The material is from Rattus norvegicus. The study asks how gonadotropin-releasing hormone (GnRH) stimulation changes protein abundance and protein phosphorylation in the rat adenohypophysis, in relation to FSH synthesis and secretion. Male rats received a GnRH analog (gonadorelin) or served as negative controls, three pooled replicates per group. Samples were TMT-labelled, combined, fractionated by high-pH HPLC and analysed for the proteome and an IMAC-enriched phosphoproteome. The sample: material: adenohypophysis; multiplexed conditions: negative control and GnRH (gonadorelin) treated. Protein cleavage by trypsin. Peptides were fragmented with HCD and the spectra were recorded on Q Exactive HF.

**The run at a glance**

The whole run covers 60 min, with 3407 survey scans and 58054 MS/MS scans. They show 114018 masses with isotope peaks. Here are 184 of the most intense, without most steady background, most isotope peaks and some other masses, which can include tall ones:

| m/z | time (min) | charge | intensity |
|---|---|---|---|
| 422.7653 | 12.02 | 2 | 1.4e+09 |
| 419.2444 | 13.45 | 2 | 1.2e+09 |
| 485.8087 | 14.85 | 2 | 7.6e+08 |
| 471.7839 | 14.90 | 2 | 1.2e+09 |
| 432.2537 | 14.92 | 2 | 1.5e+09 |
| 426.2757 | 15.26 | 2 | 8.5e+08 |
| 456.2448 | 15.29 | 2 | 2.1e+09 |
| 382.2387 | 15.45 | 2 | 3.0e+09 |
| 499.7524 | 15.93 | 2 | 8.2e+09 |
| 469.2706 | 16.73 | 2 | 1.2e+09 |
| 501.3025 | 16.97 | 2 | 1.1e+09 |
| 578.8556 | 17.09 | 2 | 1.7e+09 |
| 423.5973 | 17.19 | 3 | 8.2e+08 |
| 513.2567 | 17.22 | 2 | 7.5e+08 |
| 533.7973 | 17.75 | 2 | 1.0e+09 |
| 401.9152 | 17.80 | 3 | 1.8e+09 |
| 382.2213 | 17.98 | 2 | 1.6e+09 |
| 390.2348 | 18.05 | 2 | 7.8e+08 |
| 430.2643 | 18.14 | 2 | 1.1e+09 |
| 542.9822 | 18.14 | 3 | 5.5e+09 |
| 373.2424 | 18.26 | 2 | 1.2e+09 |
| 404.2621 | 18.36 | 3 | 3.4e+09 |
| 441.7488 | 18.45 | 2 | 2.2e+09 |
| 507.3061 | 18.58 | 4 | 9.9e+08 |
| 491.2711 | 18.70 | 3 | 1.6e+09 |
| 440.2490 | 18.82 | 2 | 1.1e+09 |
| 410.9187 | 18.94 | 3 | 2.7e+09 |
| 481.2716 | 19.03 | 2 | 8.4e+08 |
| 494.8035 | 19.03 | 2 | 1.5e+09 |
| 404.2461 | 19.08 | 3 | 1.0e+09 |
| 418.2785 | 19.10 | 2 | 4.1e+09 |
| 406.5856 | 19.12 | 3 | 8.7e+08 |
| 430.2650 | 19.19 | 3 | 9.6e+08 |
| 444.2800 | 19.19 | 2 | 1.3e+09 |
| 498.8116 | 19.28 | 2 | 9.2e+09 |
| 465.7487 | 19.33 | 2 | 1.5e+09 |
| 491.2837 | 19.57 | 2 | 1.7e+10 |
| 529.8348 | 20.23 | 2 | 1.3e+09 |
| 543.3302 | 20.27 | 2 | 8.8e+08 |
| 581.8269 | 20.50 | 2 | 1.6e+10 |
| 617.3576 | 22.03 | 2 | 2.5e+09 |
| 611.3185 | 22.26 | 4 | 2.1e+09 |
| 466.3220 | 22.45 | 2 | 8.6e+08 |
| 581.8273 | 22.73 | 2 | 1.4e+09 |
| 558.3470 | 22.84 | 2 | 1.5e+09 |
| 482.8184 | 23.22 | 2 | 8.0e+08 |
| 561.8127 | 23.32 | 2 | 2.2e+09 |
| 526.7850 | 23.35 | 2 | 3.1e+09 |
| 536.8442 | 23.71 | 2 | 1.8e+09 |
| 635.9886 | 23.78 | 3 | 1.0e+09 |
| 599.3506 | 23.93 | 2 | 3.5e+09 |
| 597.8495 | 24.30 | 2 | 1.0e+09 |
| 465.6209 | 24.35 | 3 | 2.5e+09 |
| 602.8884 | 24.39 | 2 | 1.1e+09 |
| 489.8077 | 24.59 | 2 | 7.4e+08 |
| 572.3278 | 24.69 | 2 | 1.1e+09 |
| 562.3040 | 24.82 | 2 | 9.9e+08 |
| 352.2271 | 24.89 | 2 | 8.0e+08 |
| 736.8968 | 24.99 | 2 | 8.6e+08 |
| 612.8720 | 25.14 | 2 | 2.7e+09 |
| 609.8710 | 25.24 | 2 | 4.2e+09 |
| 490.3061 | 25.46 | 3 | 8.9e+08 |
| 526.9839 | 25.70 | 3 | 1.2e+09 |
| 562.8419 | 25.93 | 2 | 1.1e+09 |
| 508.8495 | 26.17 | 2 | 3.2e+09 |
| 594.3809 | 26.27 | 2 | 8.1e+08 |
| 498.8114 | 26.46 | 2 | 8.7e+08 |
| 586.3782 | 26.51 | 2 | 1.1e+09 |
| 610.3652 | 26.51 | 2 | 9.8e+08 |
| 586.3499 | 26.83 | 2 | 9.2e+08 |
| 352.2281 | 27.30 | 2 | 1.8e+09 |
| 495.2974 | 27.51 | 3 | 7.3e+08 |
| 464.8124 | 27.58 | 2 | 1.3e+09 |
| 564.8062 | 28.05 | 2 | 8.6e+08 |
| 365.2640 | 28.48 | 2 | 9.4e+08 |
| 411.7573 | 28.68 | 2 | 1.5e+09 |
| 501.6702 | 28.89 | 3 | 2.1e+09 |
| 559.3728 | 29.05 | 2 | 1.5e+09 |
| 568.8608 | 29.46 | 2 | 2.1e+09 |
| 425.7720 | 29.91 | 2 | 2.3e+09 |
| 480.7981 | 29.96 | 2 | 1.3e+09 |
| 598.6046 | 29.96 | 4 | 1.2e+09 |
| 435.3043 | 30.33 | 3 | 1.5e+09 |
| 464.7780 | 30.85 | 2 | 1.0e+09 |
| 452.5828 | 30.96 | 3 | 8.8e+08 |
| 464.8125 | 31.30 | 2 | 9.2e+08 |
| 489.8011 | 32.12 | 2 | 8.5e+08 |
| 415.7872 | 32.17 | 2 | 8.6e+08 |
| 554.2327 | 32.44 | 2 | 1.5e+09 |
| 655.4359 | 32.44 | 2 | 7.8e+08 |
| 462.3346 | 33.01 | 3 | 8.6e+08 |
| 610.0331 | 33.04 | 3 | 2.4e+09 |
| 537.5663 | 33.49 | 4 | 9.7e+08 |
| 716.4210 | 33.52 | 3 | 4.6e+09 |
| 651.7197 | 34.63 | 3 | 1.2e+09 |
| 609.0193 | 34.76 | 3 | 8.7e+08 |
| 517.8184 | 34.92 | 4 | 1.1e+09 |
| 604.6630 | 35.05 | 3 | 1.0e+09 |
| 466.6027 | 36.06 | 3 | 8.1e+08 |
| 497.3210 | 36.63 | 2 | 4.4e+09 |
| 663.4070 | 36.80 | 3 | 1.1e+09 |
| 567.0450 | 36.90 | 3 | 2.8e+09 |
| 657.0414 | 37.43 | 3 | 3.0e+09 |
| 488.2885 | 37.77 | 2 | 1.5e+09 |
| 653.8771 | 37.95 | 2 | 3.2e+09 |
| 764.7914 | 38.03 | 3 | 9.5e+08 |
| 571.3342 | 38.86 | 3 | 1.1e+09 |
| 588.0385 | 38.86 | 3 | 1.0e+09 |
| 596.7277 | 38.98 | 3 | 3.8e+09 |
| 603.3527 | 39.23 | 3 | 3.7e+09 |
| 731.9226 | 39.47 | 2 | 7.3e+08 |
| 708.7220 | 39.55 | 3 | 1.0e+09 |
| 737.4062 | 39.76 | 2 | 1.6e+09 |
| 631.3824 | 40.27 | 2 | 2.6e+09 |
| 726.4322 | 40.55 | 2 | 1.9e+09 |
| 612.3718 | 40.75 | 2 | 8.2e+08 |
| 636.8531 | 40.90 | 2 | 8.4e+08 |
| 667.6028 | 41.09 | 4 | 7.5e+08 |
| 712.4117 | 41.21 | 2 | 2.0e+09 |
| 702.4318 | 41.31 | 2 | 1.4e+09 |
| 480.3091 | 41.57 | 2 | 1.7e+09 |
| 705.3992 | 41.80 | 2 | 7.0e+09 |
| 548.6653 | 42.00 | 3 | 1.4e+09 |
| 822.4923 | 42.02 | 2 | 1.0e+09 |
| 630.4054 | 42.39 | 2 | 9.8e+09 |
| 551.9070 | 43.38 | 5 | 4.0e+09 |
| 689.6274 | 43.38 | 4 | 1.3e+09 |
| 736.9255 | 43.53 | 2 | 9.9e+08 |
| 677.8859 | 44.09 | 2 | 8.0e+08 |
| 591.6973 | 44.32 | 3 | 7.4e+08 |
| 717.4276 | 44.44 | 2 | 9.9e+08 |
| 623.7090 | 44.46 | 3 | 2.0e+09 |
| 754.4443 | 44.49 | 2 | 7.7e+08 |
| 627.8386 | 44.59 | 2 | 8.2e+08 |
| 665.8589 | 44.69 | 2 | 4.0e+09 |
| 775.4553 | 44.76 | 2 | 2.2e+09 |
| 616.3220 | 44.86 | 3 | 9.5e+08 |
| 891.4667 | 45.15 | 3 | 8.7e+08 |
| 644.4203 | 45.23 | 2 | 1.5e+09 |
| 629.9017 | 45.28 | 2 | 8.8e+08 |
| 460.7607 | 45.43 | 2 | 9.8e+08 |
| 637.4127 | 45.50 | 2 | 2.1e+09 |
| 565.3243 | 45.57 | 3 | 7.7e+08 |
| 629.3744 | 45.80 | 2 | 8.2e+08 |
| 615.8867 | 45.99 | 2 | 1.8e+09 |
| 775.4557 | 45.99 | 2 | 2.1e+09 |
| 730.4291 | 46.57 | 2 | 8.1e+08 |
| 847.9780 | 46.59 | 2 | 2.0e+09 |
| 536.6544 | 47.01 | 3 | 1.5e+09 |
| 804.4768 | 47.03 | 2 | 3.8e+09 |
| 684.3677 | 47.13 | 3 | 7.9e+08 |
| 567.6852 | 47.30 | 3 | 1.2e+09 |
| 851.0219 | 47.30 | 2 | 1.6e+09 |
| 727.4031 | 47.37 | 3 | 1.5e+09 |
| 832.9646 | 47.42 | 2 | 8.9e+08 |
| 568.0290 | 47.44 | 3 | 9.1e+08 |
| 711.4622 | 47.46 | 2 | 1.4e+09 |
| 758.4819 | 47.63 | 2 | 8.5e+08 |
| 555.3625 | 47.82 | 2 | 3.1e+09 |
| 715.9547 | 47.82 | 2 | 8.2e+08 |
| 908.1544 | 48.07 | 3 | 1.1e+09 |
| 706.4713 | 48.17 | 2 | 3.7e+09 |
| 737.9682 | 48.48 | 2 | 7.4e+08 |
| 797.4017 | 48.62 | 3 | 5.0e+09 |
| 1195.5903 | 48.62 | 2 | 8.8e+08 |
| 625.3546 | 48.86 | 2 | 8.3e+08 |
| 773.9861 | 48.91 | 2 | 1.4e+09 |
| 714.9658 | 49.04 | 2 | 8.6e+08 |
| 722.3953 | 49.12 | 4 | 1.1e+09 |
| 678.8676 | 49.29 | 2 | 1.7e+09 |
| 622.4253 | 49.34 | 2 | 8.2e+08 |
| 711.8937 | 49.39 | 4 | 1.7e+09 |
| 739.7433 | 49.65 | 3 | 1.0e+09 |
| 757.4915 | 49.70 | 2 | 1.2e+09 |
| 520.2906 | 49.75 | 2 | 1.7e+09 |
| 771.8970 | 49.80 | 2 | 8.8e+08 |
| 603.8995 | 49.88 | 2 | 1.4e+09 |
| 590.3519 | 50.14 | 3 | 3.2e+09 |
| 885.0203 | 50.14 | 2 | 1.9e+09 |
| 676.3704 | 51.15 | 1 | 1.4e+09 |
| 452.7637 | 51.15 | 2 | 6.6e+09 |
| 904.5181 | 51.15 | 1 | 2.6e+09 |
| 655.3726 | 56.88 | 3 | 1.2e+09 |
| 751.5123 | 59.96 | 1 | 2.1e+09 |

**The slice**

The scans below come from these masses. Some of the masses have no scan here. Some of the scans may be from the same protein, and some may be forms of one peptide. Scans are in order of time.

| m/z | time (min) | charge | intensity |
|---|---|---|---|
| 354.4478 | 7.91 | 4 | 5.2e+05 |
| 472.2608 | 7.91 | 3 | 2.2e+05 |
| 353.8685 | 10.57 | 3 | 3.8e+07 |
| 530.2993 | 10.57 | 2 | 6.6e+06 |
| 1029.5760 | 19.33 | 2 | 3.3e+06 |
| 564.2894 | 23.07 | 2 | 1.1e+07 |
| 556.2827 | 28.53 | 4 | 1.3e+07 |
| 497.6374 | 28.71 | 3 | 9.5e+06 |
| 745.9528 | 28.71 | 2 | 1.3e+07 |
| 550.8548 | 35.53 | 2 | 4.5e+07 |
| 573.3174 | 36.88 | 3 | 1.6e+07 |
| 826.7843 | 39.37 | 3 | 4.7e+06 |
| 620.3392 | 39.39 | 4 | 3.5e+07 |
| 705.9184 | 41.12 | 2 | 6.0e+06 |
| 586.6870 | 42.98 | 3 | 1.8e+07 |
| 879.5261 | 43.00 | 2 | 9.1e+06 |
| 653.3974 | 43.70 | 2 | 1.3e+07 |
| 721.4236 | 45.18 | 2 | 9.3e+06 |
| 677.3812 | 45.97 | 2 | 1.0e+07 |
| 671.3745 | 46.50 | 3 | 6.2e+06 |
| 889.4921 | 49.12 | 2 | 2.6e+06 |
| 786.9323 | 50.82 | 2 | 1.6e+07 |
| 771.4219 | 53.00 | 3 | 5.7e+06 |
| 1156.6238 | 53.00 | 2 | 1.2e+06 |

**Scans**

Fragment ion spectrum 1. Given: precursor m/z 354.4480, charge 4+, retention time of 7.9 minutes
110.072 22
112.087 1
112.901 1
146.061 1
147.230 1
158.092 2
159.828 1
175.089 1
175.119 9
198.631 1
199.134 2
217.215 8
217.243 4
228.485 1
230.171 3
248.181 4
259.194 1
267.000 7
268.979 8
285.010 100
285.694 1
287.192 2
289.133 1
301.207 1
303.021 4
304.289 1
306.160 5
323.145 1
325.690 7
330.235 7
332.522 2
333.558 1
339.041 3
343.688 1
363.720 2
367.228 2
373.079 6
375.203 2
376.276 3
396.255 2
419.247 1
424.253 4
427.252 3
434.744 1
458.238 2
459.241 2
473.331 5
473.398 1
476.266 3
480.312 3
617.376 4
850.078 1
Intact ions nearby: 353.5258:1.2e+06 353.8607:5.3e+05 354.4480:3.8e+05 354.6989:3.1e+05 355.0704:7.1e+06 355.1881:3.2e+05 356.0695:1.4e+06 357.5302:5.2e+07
Identified fragments: immonium H (110.072), y1 (175.119), y2 (306.160), b3 (617.376), y4 (476.266), cleaved tag (230.171), b2 (480.312), y4-NH3 (459.241), b1 (367.228), y1-NH3 (158.092), immonium R-NH3 (112.087), y3 (419.247), y2-NH3 (289.133), b5^2+ (434.744), internal-HNA (323.145)
Top hit: (tmt)-HLHHNAGIMR
Estimated confidence: firm

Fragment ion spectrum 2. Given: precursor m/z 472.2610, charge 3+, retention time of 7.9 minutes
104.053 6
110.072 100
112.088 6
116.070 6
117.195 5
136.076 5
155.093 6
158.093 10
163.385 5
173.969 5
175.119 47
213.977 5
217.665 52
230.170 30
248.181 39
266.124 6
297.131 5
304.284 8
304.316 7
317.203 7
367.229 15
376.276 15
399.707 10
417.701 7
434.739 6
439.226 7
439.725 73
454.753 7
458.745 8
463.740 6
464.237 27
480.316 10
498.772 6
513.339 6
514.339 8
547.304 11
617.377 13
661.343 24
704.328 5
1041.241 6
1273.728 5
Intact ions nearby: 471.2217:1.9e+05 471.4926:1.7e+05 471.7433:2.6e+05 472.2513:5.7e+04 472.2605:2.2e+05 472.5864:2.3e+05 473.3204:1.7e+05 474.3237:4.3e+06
Same neutral mass as scan 1, in a different charge state and at about the same time. Shared peaks include that scan's b1, b2, b3, b5^2+ and y1.
Identified fragments: immonium H (110.072), y1 (175.119), cleaved tag (230.170), y6 (661.343), b1 (367.229), b3 (617.377), y5 (547.304), y1-NH3 (158.093), b2 (480.316), y7^2+ (399.707), immonium R-NH3 (112.088), immonium M (104.053), b7^2+ (498.772), b5^2+ (434.739)
Top hit: (tmt)-HLHHNAGIMR
Estimated confidence: firm

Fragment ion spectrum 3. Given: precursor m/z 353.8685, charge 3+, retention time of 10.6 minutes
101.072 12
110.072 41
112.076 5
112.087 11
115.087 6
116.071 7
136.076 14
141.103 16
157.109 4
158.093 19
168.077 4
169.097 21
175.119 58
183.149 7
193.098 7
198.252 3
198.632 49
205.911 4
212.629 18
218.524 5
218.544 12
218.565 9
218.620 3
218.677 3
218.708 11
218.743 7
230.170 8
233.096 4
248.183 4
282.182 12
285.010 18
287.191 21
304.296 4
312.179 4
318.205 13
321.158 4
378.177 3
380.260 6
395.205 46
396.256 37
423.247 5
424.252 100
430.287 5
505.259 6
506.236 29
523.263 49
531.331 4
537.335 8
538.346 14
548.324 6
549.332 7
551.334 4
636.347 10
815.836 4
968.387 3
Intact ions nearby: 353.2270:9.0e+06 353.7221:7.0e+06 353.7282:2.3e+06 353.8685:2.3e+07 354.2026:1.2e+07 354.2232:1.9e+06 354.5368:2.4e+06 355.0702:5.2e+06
Identified fragments: b2 (424.252), y1 (175.119), y4 (523.263), y3 (395.205), immonium H (110.072), a2 (396.256), y4-NH3 (506.236), b1 (287.191), y1-NH3 (158.093), b2^2+ (212.629), immonium Y (136.076), immonium Q (101.072), immonium R-NH3 (112.087), y5 (636.347), b3 (537.335), cleaved tag (230.170), y2-NH3 (321.158), y1-H2O (157.109), y3-NH3 (378.177)
Top hit: (tmt)-GHLQGYR
Estimated confidence: firm

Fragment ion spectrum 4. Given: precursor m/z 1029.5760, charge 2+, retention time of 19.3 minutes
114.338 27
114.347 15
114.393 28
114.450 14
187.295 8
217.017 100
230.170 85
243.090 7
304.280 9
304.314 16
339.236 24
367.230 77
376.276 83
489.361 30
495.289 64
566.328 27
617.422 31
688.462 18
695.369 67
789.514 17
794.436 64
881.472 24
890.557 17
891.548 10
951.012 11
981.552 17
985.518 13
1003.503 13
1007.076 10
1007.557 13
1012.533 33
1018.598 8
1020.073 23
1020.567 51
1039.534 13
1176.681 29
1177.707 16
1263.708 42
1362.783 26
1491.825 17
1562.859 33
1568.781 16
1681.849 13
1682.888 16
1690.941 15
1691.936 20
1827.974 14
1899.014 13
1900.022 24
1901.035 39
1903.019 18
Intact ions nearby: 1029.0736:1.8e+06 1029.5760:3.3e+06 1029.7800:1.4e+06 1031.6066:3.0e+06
Identified fragments: cleaved tag (230.170), y1 (376.276), b1 (367.230), b4 (695.369), b2 (495.289), b5 (794.436), precursor-NH3^2+ (1020.567), y10 (1263.708), y13 (1562.859), y3 (617.422), y2 (489.361), y9 (1176.681), b3 (566.328), y11 (1362.783), b6 (881.472), a1 (339.236), precursor-H2O^2+ (1020.073), y14 isotope (1691.936), y4 (688.462), y6 (890.557), y12 (1491.825), y5 (789.514), b13 (1568.781), y14 (1690.941), b8 (1039.534), b14 (1681.849), y7 (1018.598)
Top hit: (tmt)-HQAEVSGTQTTAQLK(tmt) at M+1
Estimated confidence: firm

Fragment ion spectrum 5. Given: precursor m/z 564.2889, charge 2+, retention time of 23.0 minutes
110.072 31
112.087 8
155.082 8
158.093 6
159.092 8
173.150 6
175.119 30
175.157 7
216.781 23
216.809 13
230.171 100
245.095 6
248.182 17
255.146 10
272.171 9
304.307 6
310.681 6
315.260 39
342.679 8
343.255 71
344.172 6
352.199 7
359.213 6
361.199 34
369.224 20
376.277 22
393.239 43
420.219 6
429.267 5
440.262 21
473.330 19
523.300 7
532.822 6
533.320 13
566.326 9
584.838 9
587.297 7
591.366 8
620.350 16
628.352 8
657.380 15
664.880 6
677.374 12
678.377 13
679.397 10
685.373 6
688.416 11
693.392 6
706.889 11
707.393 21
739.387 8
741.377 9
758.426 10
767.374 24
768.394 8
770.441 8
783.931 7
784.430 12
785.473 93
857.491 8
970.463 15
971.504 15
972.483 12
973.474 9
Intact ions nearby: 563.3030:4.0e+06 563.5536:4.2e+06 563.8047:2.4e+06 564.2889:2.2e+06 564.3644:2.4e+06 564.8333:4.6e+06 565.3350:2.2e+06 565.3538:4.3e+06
Identified fragments: cleaved tag (230.171), b1 (393.239), y2 (361.199), y1 (175.119), b5 (767.374), immonium R-NH3 (112.087), a5 (739.387), immonium W (159.092), a3 (523.300), y1-NH3 (158.093), y2-NH3 (344.172)
Top hit: (tmt)-YGTSEWR
Estimated confidence: good

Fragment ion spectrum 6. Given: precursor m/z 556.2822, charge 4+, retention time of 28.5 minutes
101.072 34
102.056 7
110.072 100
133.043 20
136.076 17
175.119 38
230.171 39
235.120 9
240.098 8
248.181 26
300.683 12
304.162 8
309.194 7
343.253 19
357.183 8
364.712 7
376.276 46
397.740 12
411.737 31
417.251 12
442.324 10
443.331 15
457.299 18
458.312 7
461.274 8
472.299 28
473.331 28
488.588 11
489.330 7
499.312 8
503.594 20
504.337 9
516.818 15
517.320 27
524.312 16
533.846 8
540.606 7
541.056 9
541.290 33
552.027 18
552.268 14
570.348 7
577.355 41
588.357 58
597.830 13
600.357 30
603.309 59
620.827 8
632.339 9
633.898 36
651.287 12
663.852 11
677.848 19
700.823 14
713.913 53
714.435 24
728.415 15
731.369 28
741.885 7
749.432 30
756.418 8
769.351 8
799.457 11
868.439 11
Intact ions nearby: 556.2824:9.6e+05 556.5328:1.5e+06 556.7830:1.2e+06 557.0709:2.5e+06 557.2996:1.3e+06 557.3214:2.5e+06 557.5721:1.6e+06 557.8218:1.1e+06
Identified fragments: immonium H (110.072), y5 (603.309), b4 (588.357), cleaved tag (230.171), y1 (175.119), immonium Q (101.072), b8^2+ (541.290), b6^2+ (411.737), y6 (731.369), b3 (517.320), immonium C(cam) (133.043), b10^2+ (677.848), precursor-NH3^4+ (552.027), y11^2+ (700.823), b9^2+ (597.830), y10^2+ (651.287), y3 (417.251), y7 (868.439), internal-PH (235.120), y2 (304.162), y6-H2O^2+ (357.183), b3-H2O (499.312), y12^2+ (769.351), b7^2+ (461.274), b12^3+ (540.606), b4-H2O (570.348), immonium E (102.056), a3 (489.330)
Top hit: (tmt)-SLSAPHVC(cam)LC(cam)HQGELER
Estimated confidence: firm

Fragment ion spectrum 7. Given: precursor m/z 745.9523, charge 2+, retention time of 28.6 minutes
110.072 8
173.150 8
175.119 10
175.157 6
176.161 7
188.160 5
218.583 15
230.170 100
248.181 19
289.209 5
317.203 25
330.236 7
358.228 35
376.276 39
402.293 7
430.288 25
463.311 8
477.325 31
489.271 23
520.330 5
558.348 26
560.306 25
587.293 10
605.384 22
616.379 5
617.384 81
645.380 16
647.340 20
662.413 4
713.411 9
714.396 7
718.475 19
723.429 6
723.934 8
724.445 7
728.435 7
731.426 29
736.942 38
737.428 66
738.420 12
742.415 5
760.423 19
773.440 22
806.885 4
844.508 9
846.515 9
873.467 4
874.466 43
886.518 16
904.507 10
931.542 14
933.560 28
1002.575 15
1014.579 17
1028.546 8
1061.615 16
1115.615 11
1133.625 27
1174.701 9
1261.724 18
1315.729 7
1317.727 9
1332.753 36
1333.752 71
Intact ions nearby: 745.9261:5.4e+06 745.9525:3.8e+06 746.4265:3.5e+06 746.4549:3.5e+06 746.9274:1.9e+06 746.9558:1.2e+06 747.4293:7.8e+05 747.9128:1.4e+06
Identified fragments: cleaved tag (230.170), a4 (617.384), precursor-NH3^2+ (737.428), y1 (376.276), precursor-H2O^2+ (736.942), y2 (477.325), y6 (933.560), b3 (558.348), b2 (430.288), b1 (317.203), b5 (773.440), y3 (605.384), y4 (718.475), b7 (1014.579), b6 (886.518), b4 (645.380), y7 (1061.615), b8 (1115.615), y8 (1174.701), y5 (846.515), a2 (402.293), a1 (289.209)
Top hit: (tmt)-SLQSQLQTK(tmt)
Estimated confidence: firm

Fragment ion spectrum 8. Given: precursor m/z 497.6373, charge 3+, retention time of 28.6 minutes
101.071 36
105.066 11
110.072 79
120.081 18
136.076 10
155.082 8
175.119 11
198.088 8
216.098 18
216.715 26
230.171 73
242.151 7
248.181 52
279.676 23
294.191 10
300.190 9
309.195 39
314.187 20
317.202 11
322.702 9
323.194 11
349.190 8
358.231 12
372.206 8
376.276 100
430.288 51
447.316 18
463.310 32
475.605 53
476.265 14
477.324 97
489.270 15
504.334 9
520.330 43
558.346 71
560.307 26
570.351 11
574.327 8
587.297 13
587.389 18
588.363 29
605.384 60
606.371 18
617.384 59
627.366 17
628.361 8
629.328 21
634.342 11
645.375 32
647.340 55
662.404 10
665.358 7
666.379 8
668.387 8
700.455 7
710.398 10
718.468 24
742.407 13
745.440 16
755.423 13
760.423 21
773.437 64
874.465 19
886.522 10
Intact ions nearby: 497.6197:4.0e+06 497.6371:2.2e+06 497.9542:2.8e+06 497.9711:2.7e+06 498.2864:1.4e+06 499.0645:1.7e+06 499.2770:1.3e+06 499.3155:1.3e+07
Same neutral mass as scan 7, at another charge and at about the same time. Recurring here: scan 7's b3, b4, b5, b6, y1, y2, y3 and y4.
Identified fragments: y1 (376.276), y2 (477.324), cleaved tag (230.171), b3 (558.346), b5 (773.437), y3 (605.384), a4 (617.384), b2 (430.288), immonium Q (101.071), b4 (645.375), y4 (718.468), b4-H2O (627.366), a5 (745.440), b5-H2O (755.423), b1 (317.202), b6 (886.522), y3-H2O^2+ (294.191), y4-H2O (700.455)
Top hit: (tmt)-SLQSQLQTK(tmt)
Estimated confidence: firm

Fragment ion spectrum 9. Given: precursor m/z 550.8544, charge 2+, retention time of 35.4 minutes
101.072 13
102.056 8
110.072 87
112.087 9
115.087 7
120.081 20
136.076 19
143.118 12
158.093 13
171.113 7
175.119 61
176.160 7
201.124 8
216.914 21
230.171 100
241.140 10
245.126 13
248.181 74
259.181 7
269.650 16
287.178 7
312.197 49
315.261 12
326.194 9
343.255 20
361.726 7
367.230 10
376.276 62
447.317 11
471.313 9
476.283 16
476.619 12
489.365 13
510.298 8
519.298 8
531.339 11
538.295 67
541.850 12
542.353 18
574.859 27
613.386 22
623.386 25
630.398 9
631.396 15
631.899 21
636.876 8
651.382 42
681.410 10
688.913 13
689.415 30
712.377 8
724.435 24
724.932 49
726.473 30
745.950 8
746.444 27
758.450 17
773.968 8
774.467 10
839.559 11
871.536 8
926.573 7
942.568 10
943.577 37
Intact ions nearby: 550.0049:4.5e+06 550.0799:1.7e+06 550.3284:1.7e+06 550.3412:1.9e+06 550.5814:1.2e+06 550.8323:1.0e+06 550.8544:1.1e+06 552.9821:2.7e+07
Identified fragments: cleaved tag (230.171), y1 (175.119), b5 (726.473), b4 (613.386), b1 (343.255), b3 (542.353), y7 (758.450), immonium Q (101.072), y2-NH3 (245.126), y1-NH3 (158.093), precursor-H2O^2+ (541.850), a1 (315.261), b6 (839.559), immonium R-NH3 (112.087), y6 (630.398), b2 (471.313), b7 (926.573)
Top hit: (tmt)-LQAALISR
Estimated confidence: firm

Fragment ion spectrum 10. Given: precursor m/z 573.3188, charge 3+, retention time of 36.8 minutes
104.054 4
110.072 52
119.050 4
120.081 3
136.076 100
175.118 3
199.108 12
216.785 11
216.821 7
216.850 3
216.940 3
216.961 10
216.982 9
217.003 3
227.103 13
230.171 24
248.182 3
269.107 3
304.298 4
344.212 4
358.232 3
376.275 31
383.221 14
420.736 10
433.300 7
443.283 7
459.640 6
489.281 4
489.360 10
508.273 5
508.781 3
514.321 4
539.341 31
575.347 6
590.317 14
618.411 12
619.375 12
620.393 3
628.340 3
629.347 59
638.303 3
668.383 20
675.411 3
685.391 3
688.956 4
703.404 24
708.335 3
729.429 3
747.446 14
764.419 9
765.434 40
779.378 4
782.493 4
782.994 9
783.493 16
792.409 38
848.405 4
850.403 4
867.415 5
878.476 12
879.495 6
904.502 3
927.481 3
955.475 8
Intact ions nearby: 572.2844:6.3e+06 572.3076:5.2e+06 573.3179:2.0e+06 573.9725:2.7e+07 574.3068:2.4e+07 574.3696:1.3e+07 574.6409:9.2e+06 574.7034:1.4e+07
Identified fragments: immonium H (110.072), y1 (376.275), b4 (703.404), cleaved tag (230.171), y4 (747.446), b3 (590.317), y5 (878.476), y3 (618.411), y2 (489.360), b5^2+ (420.736), y6^2+ (508.273), immonium M (104.054), y4-H2O (729.429), b4-H2O (685.391), a4 (675.411), b1 (358.232)
Top hit: (tmt)-QMTIHMEELK(tmt)
Estimated confidence: firm
Likely co-fragmented peptide: (tmt)-NVADYYPEYK(tmt)/3 at m/z 573.97, with b2 (443.283), b3 (514.321), y2 (539.341), b4 (629.347), y3 (668.383), y4 (765.434), b5 (792.409), b6 (955.475)

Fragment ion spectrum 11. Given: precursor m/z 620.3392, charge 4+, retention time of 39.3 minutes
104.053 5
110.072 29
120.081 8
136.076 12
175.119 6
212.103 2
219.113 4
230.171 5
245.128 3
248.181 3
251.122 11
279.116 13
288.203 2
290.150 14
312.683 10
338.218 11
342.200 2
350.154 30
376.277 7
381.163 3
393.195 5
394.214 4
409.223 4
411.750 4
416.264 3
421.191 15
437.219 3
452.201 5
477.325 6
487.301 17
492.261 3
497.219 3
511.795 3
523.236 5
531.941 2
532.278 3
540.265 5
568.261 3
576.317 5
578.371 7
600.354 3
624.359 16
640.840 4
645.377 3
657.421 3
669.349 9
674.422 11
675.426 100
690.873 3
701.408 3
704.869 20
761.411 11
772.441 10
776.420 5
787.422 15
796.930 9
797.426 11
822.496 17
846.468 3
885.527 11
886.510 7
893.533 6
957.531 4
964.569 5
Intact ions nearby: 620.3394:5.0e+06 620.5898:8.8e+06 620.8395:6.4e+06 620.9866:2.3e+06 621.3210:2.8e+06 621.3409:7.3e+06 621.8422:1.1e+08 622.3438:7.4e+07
Identified fragments: immonium H (110.072), b11^2+ (704.869), y4 (487.301), y5 (624.359), y6 (787.422), immonium Y (136.076), b6 (885.527), b13^2+ isotope (797.426), b12^2+ (761.411), y5^2+ (312.683), b5 (772.441), b13^2+ (796.930), b10^2+ (669.349), y1 (175.119), cleaved tag (230.171), b8^2+ (576.317), b9^2+ (640.840), y6^2+ (394.214), y8 (957.531), b4 (701.408), b7^2+ (511.795), y3 (416.264), b3 (600.354), y14^3+ isotope (532.278), b14^2+ (846.468), y2 (288.203), y14^3+ (531.941)
Top hit: (tmt)-EQLTALHEEGALAVYHAQLR
Estimated confidence: firm

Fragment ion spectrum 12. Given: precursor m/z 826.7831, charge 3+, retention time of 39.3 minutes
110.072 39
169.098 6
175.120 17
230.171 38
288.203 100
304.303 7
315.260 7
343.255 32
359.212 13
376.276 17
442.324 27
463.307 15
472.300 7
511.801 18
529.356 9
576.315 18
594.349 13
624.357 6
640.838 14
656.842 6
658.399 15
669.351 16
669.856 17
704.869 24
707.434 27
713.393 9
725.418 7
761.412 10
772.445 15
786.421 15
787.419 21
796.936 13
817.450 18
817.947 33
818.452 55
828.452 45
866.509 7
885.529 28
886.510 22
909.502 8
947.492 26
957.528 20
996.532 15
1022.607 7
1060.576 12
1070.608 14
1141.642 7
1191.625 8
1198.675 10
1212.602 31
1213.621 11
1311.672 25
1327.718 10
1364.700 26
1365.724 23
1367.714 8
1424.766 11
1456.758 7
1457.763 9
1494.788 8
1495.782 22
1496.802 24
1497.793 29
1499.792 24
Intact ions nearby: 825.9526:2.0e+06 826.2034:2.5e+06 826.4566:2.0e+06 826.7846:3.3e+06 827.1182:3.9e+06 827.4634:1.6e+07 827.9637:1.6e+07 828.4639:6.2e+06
The same neutral mass as scan 11, in a different charge state and at about the same time. The peaks in common include scan 11's b11^2+, b12^2+, b13^2+, y1, y2, y5, y6 and y8.
Identified fragments: y2 (288.203), immonium H (110.072), cleaved tag (230.171), b6 (885.529), b11^2+ (704.869), y6 (787.419), y8 (957.528), b8^2+ (576.315), b7^2+ (511.801), b10^2+ isotope (669.856), y1 (175.120), b10^2+ (669.351), b16^2+ (996.532), b5 (772.445), y9 (1070.608), b9^2+ (640.838), b1 (359.212), b13^2+ (796.936), y19^2+ (1060.576), b12^2+ (761.412), y11 (1198.675), y12 (1327.718), y13 isotope (1457.763), y13 (1456.758), y10 (1141.642), y5 (624.357)
Top hit: (tmt)-EQLTALHEEGALAVYHAQLR
Estimated confidence: good

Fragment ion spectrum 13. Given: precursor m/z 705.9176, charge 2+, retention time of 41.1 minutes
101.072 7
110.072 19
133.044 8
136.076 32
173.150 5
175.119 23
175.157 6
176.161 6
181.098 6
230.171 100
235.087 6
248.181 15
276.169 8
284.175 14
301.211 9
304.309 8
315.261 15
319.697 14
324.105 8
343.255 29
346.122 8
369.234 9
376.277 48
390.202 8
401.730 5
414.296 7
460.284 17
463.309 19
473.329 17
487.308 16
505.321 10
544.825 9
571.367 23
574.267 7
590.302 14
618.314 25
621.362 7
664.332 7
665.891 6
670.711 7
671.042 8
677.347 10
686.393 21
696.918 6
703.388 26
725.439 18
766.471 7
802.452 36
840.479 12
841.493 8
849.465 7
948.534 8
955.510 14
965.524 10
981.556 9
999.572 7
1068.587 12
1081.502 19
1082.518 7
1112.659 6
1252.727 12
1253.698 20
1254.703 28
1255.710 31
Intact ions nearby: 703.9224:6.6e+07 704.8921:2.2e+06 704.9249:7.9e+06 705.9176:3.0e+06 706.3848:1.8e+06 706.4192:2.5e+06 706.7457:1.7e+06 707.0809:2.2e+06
Identified fragments: cleaved tag (230.171), y1 (376.277), immonium Y (136.076), b1 (343.255), b3 (571.367), b4 (686.393), y2 (463.309), y4 (725.439), a1 (315.261), y6 (955.510), y5 (840.479), y7 (1068.587), b6 (948.534), b5 (849.465), precursor-H2O^2+ (696.918)
Top hit: (tmt)-LIN(deam)DYVSK(tmt)
Estimated confidence: firm

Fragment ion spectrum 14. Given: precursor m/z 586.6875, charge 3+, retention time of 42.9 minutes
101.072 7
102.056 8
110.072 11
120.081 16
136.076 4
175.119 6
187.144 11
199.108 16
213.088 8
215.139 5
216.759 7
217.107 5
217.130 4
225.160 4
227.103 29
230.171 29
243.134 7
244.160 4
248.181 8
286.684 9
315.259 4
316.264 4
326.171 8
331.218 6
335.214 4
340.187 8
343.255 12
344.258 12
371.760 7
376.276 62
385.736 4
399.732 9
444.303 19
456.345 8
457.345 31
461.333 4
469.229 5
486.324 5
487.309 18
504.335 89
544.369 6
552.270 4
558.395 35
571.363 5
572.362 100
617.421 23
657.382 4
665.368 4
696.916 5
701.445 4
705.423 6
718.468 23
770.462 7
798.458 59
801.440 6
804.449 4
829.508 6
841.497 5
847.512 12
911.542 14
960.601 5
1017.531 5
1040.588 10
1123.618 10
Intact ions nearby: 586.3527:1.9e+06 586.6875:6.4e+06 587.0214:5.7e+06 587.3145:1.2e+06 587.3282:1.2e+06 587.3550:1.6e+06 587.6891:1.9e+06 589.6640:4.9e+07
Identified fragments: b3 (572.362), y2 (504.335), y1 (376.276), b5 (798.458), internal-PE (227.103), cleaved tag (230.171), y4 (718.468), y3 (617.421), b2 (444.303), y2-NH3 (487.309), internal-PE-CO (199.108), b6 (911.542), y5 (847.512), internal-TL-CO (187.144), b8-H2O (1123.618), b7 (1040.588), immonium E (102.056), internal-PEL (340.187), internal-EL (243.134), immonium Q (101.072), a5 (770.462), b1 (331.218), a3 (544.369), y5-H2O (829.508), internal-TL (215.139), y2-H2O (486.324), internal-PELE (469.229), y6 (960.601), y2-NH3^2+ (244.160), y4-NH3 (701.445)
Top hit: (tmt)-TLQPELETLQK(tmt)
Estimated confidence: firm

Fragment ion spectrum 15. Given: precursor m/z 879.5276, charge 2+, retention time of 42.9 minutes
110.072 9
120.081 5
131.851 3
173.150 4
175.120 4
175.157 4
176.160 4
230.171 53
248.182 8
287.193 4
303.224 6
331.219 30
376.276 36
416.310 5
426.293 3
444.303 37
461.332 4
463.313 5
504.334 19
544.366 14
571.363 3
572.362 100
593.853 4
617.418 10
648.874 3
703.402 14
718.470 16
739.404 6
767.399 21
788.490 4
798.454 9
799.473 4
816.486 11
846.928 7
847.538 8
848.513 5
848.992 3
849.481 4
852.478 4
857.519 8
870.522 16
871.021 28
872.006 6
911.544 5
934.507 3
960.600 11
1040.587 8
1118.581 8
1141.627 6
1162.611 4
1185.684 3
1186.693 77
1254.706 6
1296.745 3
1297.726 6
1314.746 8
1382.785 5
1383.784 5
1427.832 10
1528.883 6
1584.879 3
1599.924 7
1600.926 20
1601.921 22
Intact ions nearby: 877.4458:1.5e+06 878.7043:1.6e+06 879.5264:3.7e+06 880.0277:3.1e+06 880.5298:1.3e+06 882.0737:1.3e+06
The same neutral mass as scan 14, in a different charge state and at about the same time. Shared peaks include that scan's b5, b6, b7, y1, y2, y3, y4 and y6.
Identified fragments: b3 (572.362), y8 (1186.693), cleaved tag (230.171), b2 (444.303), y1 (376.276), b1 (331.219), precursor-NH3^2+ (871.021), y2 (504.334), precursor-H2O^2+ (870.522), y4 (718.470), a3 (544.366), y6 (960.600), y3 (617.418), y10 (1427.832), b5 (798.454), y9 (1314.746), b7 (1040.587), y9-NH3 (1297.726), b8 (1141.627), a1 (303.224), b9 (1254.706), b10 isotope (1383.784), a2 (416.310), b6 (911.544), b10 (1382.785), y8^2+ (593.853), y9-H2O^2+ (648.874), b2-H2O (426.293), y9-H2O (1296.745)
Top hit: (tmt)-TLQPELETLQK(tmt)
Estimated confidence: firm

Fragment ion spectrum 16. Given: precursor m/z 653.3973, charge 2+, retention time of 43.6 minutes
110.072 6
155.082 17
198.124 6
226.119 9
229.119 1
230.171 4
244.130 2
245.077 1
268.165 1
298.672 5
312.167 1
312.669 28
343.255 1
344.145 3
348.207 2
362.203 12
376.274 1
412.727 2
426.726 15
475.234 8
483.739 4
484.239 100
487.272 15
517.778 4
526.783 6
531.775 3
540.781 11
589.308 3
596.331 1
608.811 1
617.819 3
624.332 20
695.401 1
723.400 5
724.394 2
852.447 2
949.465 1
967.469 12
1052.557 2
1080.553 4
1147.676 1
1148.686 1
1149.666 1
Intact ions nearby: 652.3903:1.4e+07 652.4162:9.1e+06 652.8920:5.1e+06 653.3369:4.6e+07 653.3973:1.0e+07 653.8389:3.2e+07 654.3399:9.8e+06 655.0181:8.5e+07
Identified fragments: cleaved tag (230.171), b1 (343.255), y1 (376.274)
Top hit: (tmt)-LIVEMDK(tmt)
Estimated confidence: good

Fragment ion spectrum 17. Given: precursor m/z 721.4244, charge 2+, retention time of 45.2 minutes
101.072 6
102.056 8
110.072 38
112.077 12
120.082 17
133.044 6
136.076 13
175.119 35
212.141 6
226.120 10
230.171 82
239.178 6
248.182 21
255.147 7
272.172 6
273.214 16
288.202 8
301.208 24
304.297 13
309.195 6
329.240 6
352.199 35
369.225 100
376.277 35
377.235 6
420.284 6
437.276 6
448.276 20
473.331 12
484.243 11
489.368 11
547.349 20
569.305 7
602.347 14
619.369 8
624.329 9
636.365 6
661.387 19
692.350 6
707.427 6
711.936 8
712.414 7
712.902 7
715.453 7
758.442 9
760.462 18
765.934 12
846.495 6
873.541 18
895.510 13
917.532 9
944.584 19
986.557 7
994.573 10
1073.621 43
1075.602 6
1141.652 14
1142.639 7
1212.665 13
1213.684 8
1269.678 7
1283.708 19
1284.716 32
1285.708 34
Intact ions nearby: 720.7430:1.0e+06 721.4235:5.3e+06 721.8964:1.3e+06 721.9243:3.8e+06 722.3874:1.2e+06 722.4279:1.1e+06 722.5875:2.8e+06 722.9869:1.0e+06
Identified fragments: y3 (369.225), cleaved tag (230.171), b8 (1073.621), y3-NH3 (352.199), y1 (175.119), b1 (301.208), b2 (448.276), b3 (547.349), b4 (661.387), b7 (944.584), b5 (760.462), b6 (873.541), immonium F (120.082), a1 (273.214), y8 (895.510), y9 (994.573), immonium E (102.056), y5 (569.305), precursor-H2O^2+ (712.414), y2-NH3 (255.147), a2 (420.284), y2 (272.172)
Top hit: (tmt)-AFVNVLAEPPR
Estimated confidence: firm

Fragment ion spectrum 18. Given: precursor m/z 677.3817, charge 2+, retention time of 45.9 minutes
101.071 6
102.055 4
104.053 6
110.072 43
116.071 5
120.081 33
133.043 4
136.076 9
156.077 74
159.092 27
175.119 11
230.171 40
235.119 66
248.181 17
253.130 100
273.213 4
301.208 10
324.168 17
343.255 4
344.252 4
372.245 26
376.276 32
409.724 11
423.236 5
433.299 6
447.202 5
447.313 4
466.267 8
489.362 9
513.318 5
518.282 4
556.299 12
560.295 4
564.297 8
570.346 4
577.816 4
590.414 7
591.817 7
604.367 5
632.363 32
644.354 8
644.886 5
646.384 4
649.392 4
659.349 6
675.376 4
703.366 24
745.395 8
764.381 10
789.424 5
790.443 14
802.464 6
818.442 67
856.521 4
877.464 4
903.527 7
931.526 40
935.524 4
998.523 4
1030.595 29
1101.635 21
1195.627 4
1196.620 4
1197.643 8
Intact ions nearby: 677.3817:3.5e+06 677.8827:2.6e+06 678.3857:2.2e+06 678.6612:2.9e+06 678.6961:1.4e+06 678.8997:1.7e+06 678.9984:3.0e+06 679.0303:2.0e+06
Identified fragments: y2 (253.130), y1 (156.077), b5 (818.442), y2-H2O (235.119), immonium H (110.072), b6 (931.526), cleaved tag (230.171), b4 (632.363), b7 (1030.595), immonium W (159.092), b2 (372.245), b8 (1101.635), y3 (324.168), a5 (790.443), b1 (301.208), immonium Y (136.076), a6 (903.527), internal-PYW (447.202), a4 (604.367), y4 (423.236), a1 (273.213), a2 (344.252)
Top hit: (tmt)-AAPYWIVAPH
Estimated confidence: firm

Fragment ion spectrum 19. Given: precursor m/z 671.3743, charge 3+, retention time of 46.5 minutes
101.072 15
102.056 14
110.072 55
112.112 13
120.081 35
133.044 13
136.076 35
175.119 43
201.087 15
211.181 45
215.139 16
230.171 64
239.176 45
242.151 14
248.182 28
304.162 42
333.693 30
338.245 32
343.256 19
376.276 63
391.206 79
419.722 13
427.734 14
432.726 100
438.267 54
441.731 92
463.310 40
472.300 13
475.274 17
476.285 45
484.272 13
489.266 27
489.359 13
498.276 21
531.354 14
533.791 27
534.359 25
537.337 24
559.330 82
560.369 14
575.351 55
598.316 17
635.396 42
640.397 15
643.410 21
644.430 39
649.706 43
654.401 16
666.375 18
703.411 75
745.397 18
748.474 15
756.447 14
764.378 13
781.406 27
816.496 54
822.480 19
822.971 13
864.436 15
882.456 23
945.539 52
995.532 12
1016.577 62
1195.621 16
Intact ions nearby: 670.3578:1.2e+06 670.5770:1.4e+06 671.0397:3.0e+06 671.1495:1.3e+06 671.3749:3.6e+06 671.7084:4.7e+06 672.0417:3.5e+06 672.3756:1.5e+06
Identified fragments: b6-H2O^2+ (432.726), b6^2+ (441.731), b5^2+ (391.206), y6 (703.411), cleaved tag (230.171), y9 (1016.577), immonium H (110.072), y5 (575.351), b2 (438.267), y7 (816.496), y8 (945.539), y4 (476.285), y1 (175.119), b4^2+ (333.693), b7-H2O^2+ (489.266), b8^2+ (533.791), b5 (781.406), b3 (537.337), b6 (882.456), b7^2+ (498.276), b4 (666.375), b9^2+ (598.316), b9 (1195.621), internal-TL (215.139), immonium Q (101.072), b6-H2O (864.436), internal-AE (201.087), internal-IQ (242.151), immonium E (102.056), b7 (995.532)
Top hit: (tmt)-AHVEDTLAEIQVSLTR at M+1
Estimated confidence: firm

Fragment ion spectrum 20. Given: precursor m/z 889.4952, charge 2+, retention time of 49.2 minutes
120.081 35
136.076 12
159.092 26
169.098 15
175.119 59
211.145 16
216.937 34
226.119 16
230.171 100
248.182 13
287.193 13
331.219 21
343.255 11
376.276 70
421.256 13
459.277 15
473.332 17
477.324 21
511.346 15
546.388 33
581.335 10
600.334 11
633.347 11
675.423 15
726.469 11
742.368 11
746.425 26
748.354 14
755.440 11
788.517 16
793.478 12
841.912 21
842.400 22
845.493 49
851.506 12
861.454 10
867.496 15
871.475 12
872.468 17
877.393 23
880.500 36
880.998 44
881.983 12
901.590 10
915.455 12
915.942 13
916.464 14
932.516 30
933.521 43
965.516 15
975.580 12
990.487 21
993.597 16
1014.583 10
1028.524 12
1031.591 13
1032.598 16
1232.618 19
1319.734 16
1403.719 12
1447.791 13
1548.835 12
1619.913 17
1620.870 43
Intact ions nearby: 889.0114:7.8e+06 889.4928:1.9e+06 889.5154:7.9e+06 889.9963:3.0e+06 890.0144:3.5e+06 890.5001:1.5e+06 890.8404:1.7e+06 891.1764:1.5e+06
Identified fragments: cleaved tag (230.171), y1 (376.276), precursor-H2O^2+ isotope (880.998), precursor-H2O^2+ (880.500), y3 (546.388), b6 (877.393), b7 (990.487), b9 (1232.618), y5 (788.517), y4 (675.423), b5 (748.354), b1 (287.193), y6 (901.590)
Top hit: (tmt)-GNSMEEILEGLK(tmt)
Estimated confidence: firm
Likely co-fragmented peptide: (tmt)-TQSSLVPALTEFVR/2 at m/z 889.01, with y1 (175.119), y3 (421.256), b2 (459.277), b4 (633.347), b5 (746.425), b6 (845.493), y9 (1031.591)

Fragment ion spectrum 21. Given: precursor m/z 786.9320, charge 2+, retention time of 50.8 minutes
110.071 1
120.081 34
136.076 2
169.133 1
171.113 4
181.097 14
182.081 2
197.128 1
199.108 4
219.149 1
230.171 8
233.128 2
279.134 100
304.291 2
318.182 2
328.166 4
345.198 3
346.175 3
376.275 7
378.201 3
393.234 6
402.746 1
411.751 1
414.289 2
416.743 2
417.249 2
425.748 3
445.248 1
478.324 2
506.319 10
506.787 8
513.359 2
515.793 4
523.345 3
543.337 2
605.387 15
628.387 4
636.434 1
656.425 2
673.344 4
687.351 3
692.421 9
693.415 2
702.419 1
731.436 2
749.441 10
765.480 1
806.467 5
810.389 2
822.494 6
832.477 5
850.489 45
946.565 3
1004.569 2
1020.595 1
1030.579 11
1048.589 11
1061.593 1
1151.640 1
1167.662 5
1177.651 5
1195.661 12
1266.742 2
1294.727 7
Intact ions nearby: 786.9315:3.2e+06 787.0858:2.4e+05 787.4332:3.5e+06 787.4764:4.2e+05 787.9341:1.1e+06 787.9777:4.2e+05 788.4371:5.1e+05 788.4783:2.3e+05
Identified fragments: y2 (279.134), b6 (850.489), immonium F (120.081), b3 (605.387), internal-TP-H2O (181.097), b9 (1195.661), b8 (1048.589), b8-H2O (1030.579), b5 (749.441), b2 (506.319), b4 (692.421), cleaved tag (230.171), b10 (1294.727), a6 (822.494), b1 (393.234), b9-H2O (1177.651), a9 (1167.662), b6-H2O (832.477), internal-TP (199.108), internal-PTF-H2O (328.166), internal-TP-CO (171.113), internal-PTF (346.175), y3 (378.201), y1 (182.081), immonium Y (136.076), b5-H2O (731.436), a2 (478.324), internal-PTFV (445.248), internal-VP (197.128), internal-VP-CO (169.133), a8 (1020.595)
Top hit: (tmt)-YIVSGTPTFVPY
Estimated confidence: firm

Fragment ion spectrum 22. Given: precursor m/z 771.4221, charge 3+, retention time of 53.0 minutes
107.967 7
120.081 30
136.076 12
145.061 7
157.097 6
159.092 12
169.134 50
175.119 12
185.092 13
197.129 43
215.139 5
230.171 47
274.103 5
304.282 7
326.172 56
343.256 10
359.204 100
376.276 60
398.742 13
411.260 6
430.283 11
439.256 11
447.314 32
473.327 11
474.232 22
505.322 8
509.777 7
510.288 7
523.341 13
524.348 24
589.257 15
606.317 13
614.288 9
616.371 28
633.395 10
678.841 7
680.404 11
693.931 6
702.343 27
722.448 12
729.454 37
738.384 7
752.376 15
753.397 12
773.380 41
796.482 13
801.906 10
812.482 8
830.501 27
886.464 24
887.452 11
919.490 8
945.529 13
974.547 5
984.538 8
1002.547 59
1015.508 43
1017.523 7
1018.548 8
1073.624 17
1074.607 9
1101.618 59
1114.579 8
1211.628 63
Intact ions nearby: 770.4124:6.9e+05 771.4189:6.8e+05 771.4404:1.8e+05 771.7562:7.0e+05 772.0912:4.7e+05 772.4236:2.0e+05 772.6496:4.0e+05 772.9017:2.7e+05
Identified fragments: y3 (359.204), y11 (1211.628), b8 (1101.618), b7 (1002.547), internal-PVE (326.172), internal-VP-CO (169.134), cleaved tag (230.171), internal-VP (197.129), y9 (1015.508), y7 (773.380), b4 (729.454), b3 (616.371), b5 (830.501), y6 (702.343), y8 (886.464), y4 (474.232), a8 (1073.624), y5 (589.257), y11^2+ (606.317), internal-PS (185.092), b6 (945.529), y1 (175.119), immonium W (159.092), internal-PVEI (439.256), b2 (430.283), b1 (343.256), y10 (1114.579), b7-H2O (984.538), b5-H2O (812.482), internal-GV (157.097), internal-TN(deam)G (274.103), internal-LT (215.139), a7 (974.547)
Top hit: (tmt)-ISWLTN(deam)GVPVEIALDDPSR
Estimated confidence: good

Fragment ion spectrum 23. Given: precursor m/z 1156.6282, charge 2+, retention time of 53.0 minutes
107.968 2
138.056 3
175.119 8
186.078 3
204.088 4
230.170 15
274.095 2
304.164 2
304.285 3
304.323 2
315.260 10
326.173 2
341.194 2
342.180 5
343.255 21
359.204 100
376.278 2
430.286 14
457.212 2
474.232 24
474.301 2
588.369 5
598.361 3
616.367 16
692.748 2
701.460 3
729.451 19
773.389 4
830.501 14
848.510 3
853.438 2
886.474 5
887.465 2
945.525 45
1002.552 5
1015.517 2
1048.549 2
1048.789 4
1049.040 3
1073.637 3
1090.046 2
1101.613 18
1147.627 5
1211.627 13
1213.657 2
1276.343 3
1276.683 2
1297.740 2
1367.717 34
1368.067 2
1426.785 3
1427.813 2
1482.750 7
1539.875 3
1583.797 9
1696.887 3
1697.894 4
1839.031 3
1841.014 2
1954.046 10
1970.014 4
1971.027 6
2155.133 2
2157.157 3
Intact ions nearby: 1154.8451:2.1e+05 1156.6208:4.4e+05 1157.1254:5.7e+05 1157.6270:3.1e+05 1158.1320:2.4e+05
Same neutral mass as scan 22, in a different charge state and at about the same time. The peaks in common include scan 22's b8, y1, y3, y4, y7, y8, y9 and y11.
Identified fragments: y3 (359.204), b6 (945.525), y13 (1367.717), y4 (474.232), b1 (343.255), b4 (729.451), b8 (1101.613), b3 (616.367), cleaved tag (230.170), b2 (430.286), b5 (830.501), y11 (1211.627), a1 (315.260), b16 (1954.046), y15 (1583.797), y1 (175.119), y14 (1482.750), y18 isotope (1971.027), b7 (1002.552), a3 (588.369), y8 (886.474), precursor-H2O^2+ (1147.627), y3-NH3 (342.180), y7 (773.389), y18 (1970.014), y16 isotope (1697.894), b11 (1426.785), b15 (1839.031), y16 (1696.887), b3-H2O (598.361), b12 (1539.875), a4 (701.460), internal-PVE (326.173), y3-H2O (341.194), y9 (1015.517), y4-NH3 (457.212), b10 (1297.740)
Top hit: (tmt)-ISWLTN(deam)GVPVEIALDDPSR
Estimated confidence: firm

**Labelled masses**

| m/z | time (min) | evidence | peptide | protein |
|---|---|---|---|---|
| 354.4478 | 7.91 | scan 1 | (tmt)-HLHHNAGIMR | Golgb1 |
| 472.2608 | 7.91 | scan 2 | (tmt)-HLHHNAGIMR | Golgb1 |
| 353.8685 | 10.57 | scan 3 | (tmt)-GHLQGYR | Nrcam |
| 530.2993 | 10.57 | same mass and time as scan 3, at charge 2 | (tmt)-GHLQGYR | Nrcam |
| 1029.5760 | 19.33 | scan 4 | (tmt)-HQAEVSGTQTTAQLK(tmt) at M+1 | Nrcam |
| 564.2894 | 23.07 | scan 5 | (tmt)-YGTSEWR | Golgb1 |
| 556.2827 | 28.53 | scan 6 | (tmt)-SLSAPHVC(cam)LC(cam)HQGELER | Golgb1 |
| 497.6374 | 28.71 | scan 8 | (tmt)-SLQSQLQTK(tmt) | Golgb1 |
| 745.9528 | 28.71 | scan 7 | (tmt)-SLQSQLQTK(tmt) | Golgb1 |
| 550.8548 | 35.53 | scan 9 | (tmt)-LQAALISR | Golgb1 |
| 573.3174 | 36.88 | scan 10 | (tmt)-QMTIHMEELK(tmt) | Golgb1 |
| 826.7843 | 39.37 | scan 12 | (tmt)-EQLTALHEEGALAVYHAQLR | Golgb1 |
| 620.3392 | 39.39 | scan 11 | (tmt)-EQLTALHEEGALAVYHAQLR | Golgb1 |
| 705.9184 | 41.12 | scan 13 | (tmt)-LIN(deam)DYVSK(tmt) | Serpina3n |
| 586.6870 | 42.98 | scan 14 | (tmt)-TLQPELETLQK(tmt) | Golgb1 |
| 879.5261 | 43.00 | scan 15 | (tmt)-TLQPELETLQK(tmt) | Golgb1 |
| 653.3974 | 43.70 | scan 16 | (tmt)-LIVEMDK(tmt) | Golgb1 |
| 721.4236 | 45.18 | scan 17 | (tmt)-AFVNVLAEPPR | Nrcam |
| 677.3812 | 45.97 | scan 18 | (tmt)-AAPYWIVAPH | Nrcam |
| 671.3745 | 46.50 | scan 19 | (tmt)-AHVEDTLAEIQVSLTR at M+1 | Golgb1 |
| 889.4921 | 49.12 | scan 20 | (tmt)-GNSMEEILEGLK(tmt) | Serpina3n |
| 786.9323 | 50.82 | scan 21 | (tmt)-YIVSGTPTFVPY | Nrcam |
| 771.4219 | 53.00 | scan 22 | (tmt)-ISWLTN(deam)GVPVEIALDDPSR | Nrcam |
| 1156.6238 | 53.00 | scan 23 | (tmt)-ISWLTN(deam)GVPVEIALDDPSR | Nrcam |

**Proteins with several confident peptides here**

- Scans 1, 2, 5, 6, 7, 8, 9, 10, 11, 12, 14, 15, 16 and 19: 10 peptides of Golgin B1 (Golgb1, G3V6A8). These scans cover residues 664-680, 827-835, 986-993, 1040-1046, 1367-1377, 1529-1535, 2130-2145, 2219-2228, 2586-2605 and 2656-2665 of its 3228 residues.
- Scans 3, 4, 17, 18, 21, 22 and 23: 6 peptides of Neuronal cell adhesion molecule (Nrcam, P97686). These scans cover residues 359-368, 392-410, 445-455, 696-710, 806-817 and 876-882 of its 1214 residues.
- Scans 13 and 20: 2 peptides of Serine protease inhibitor A3N (Serpina3n, P09006). These scans cover residues 91-102 and 177-184 of its 418 residues.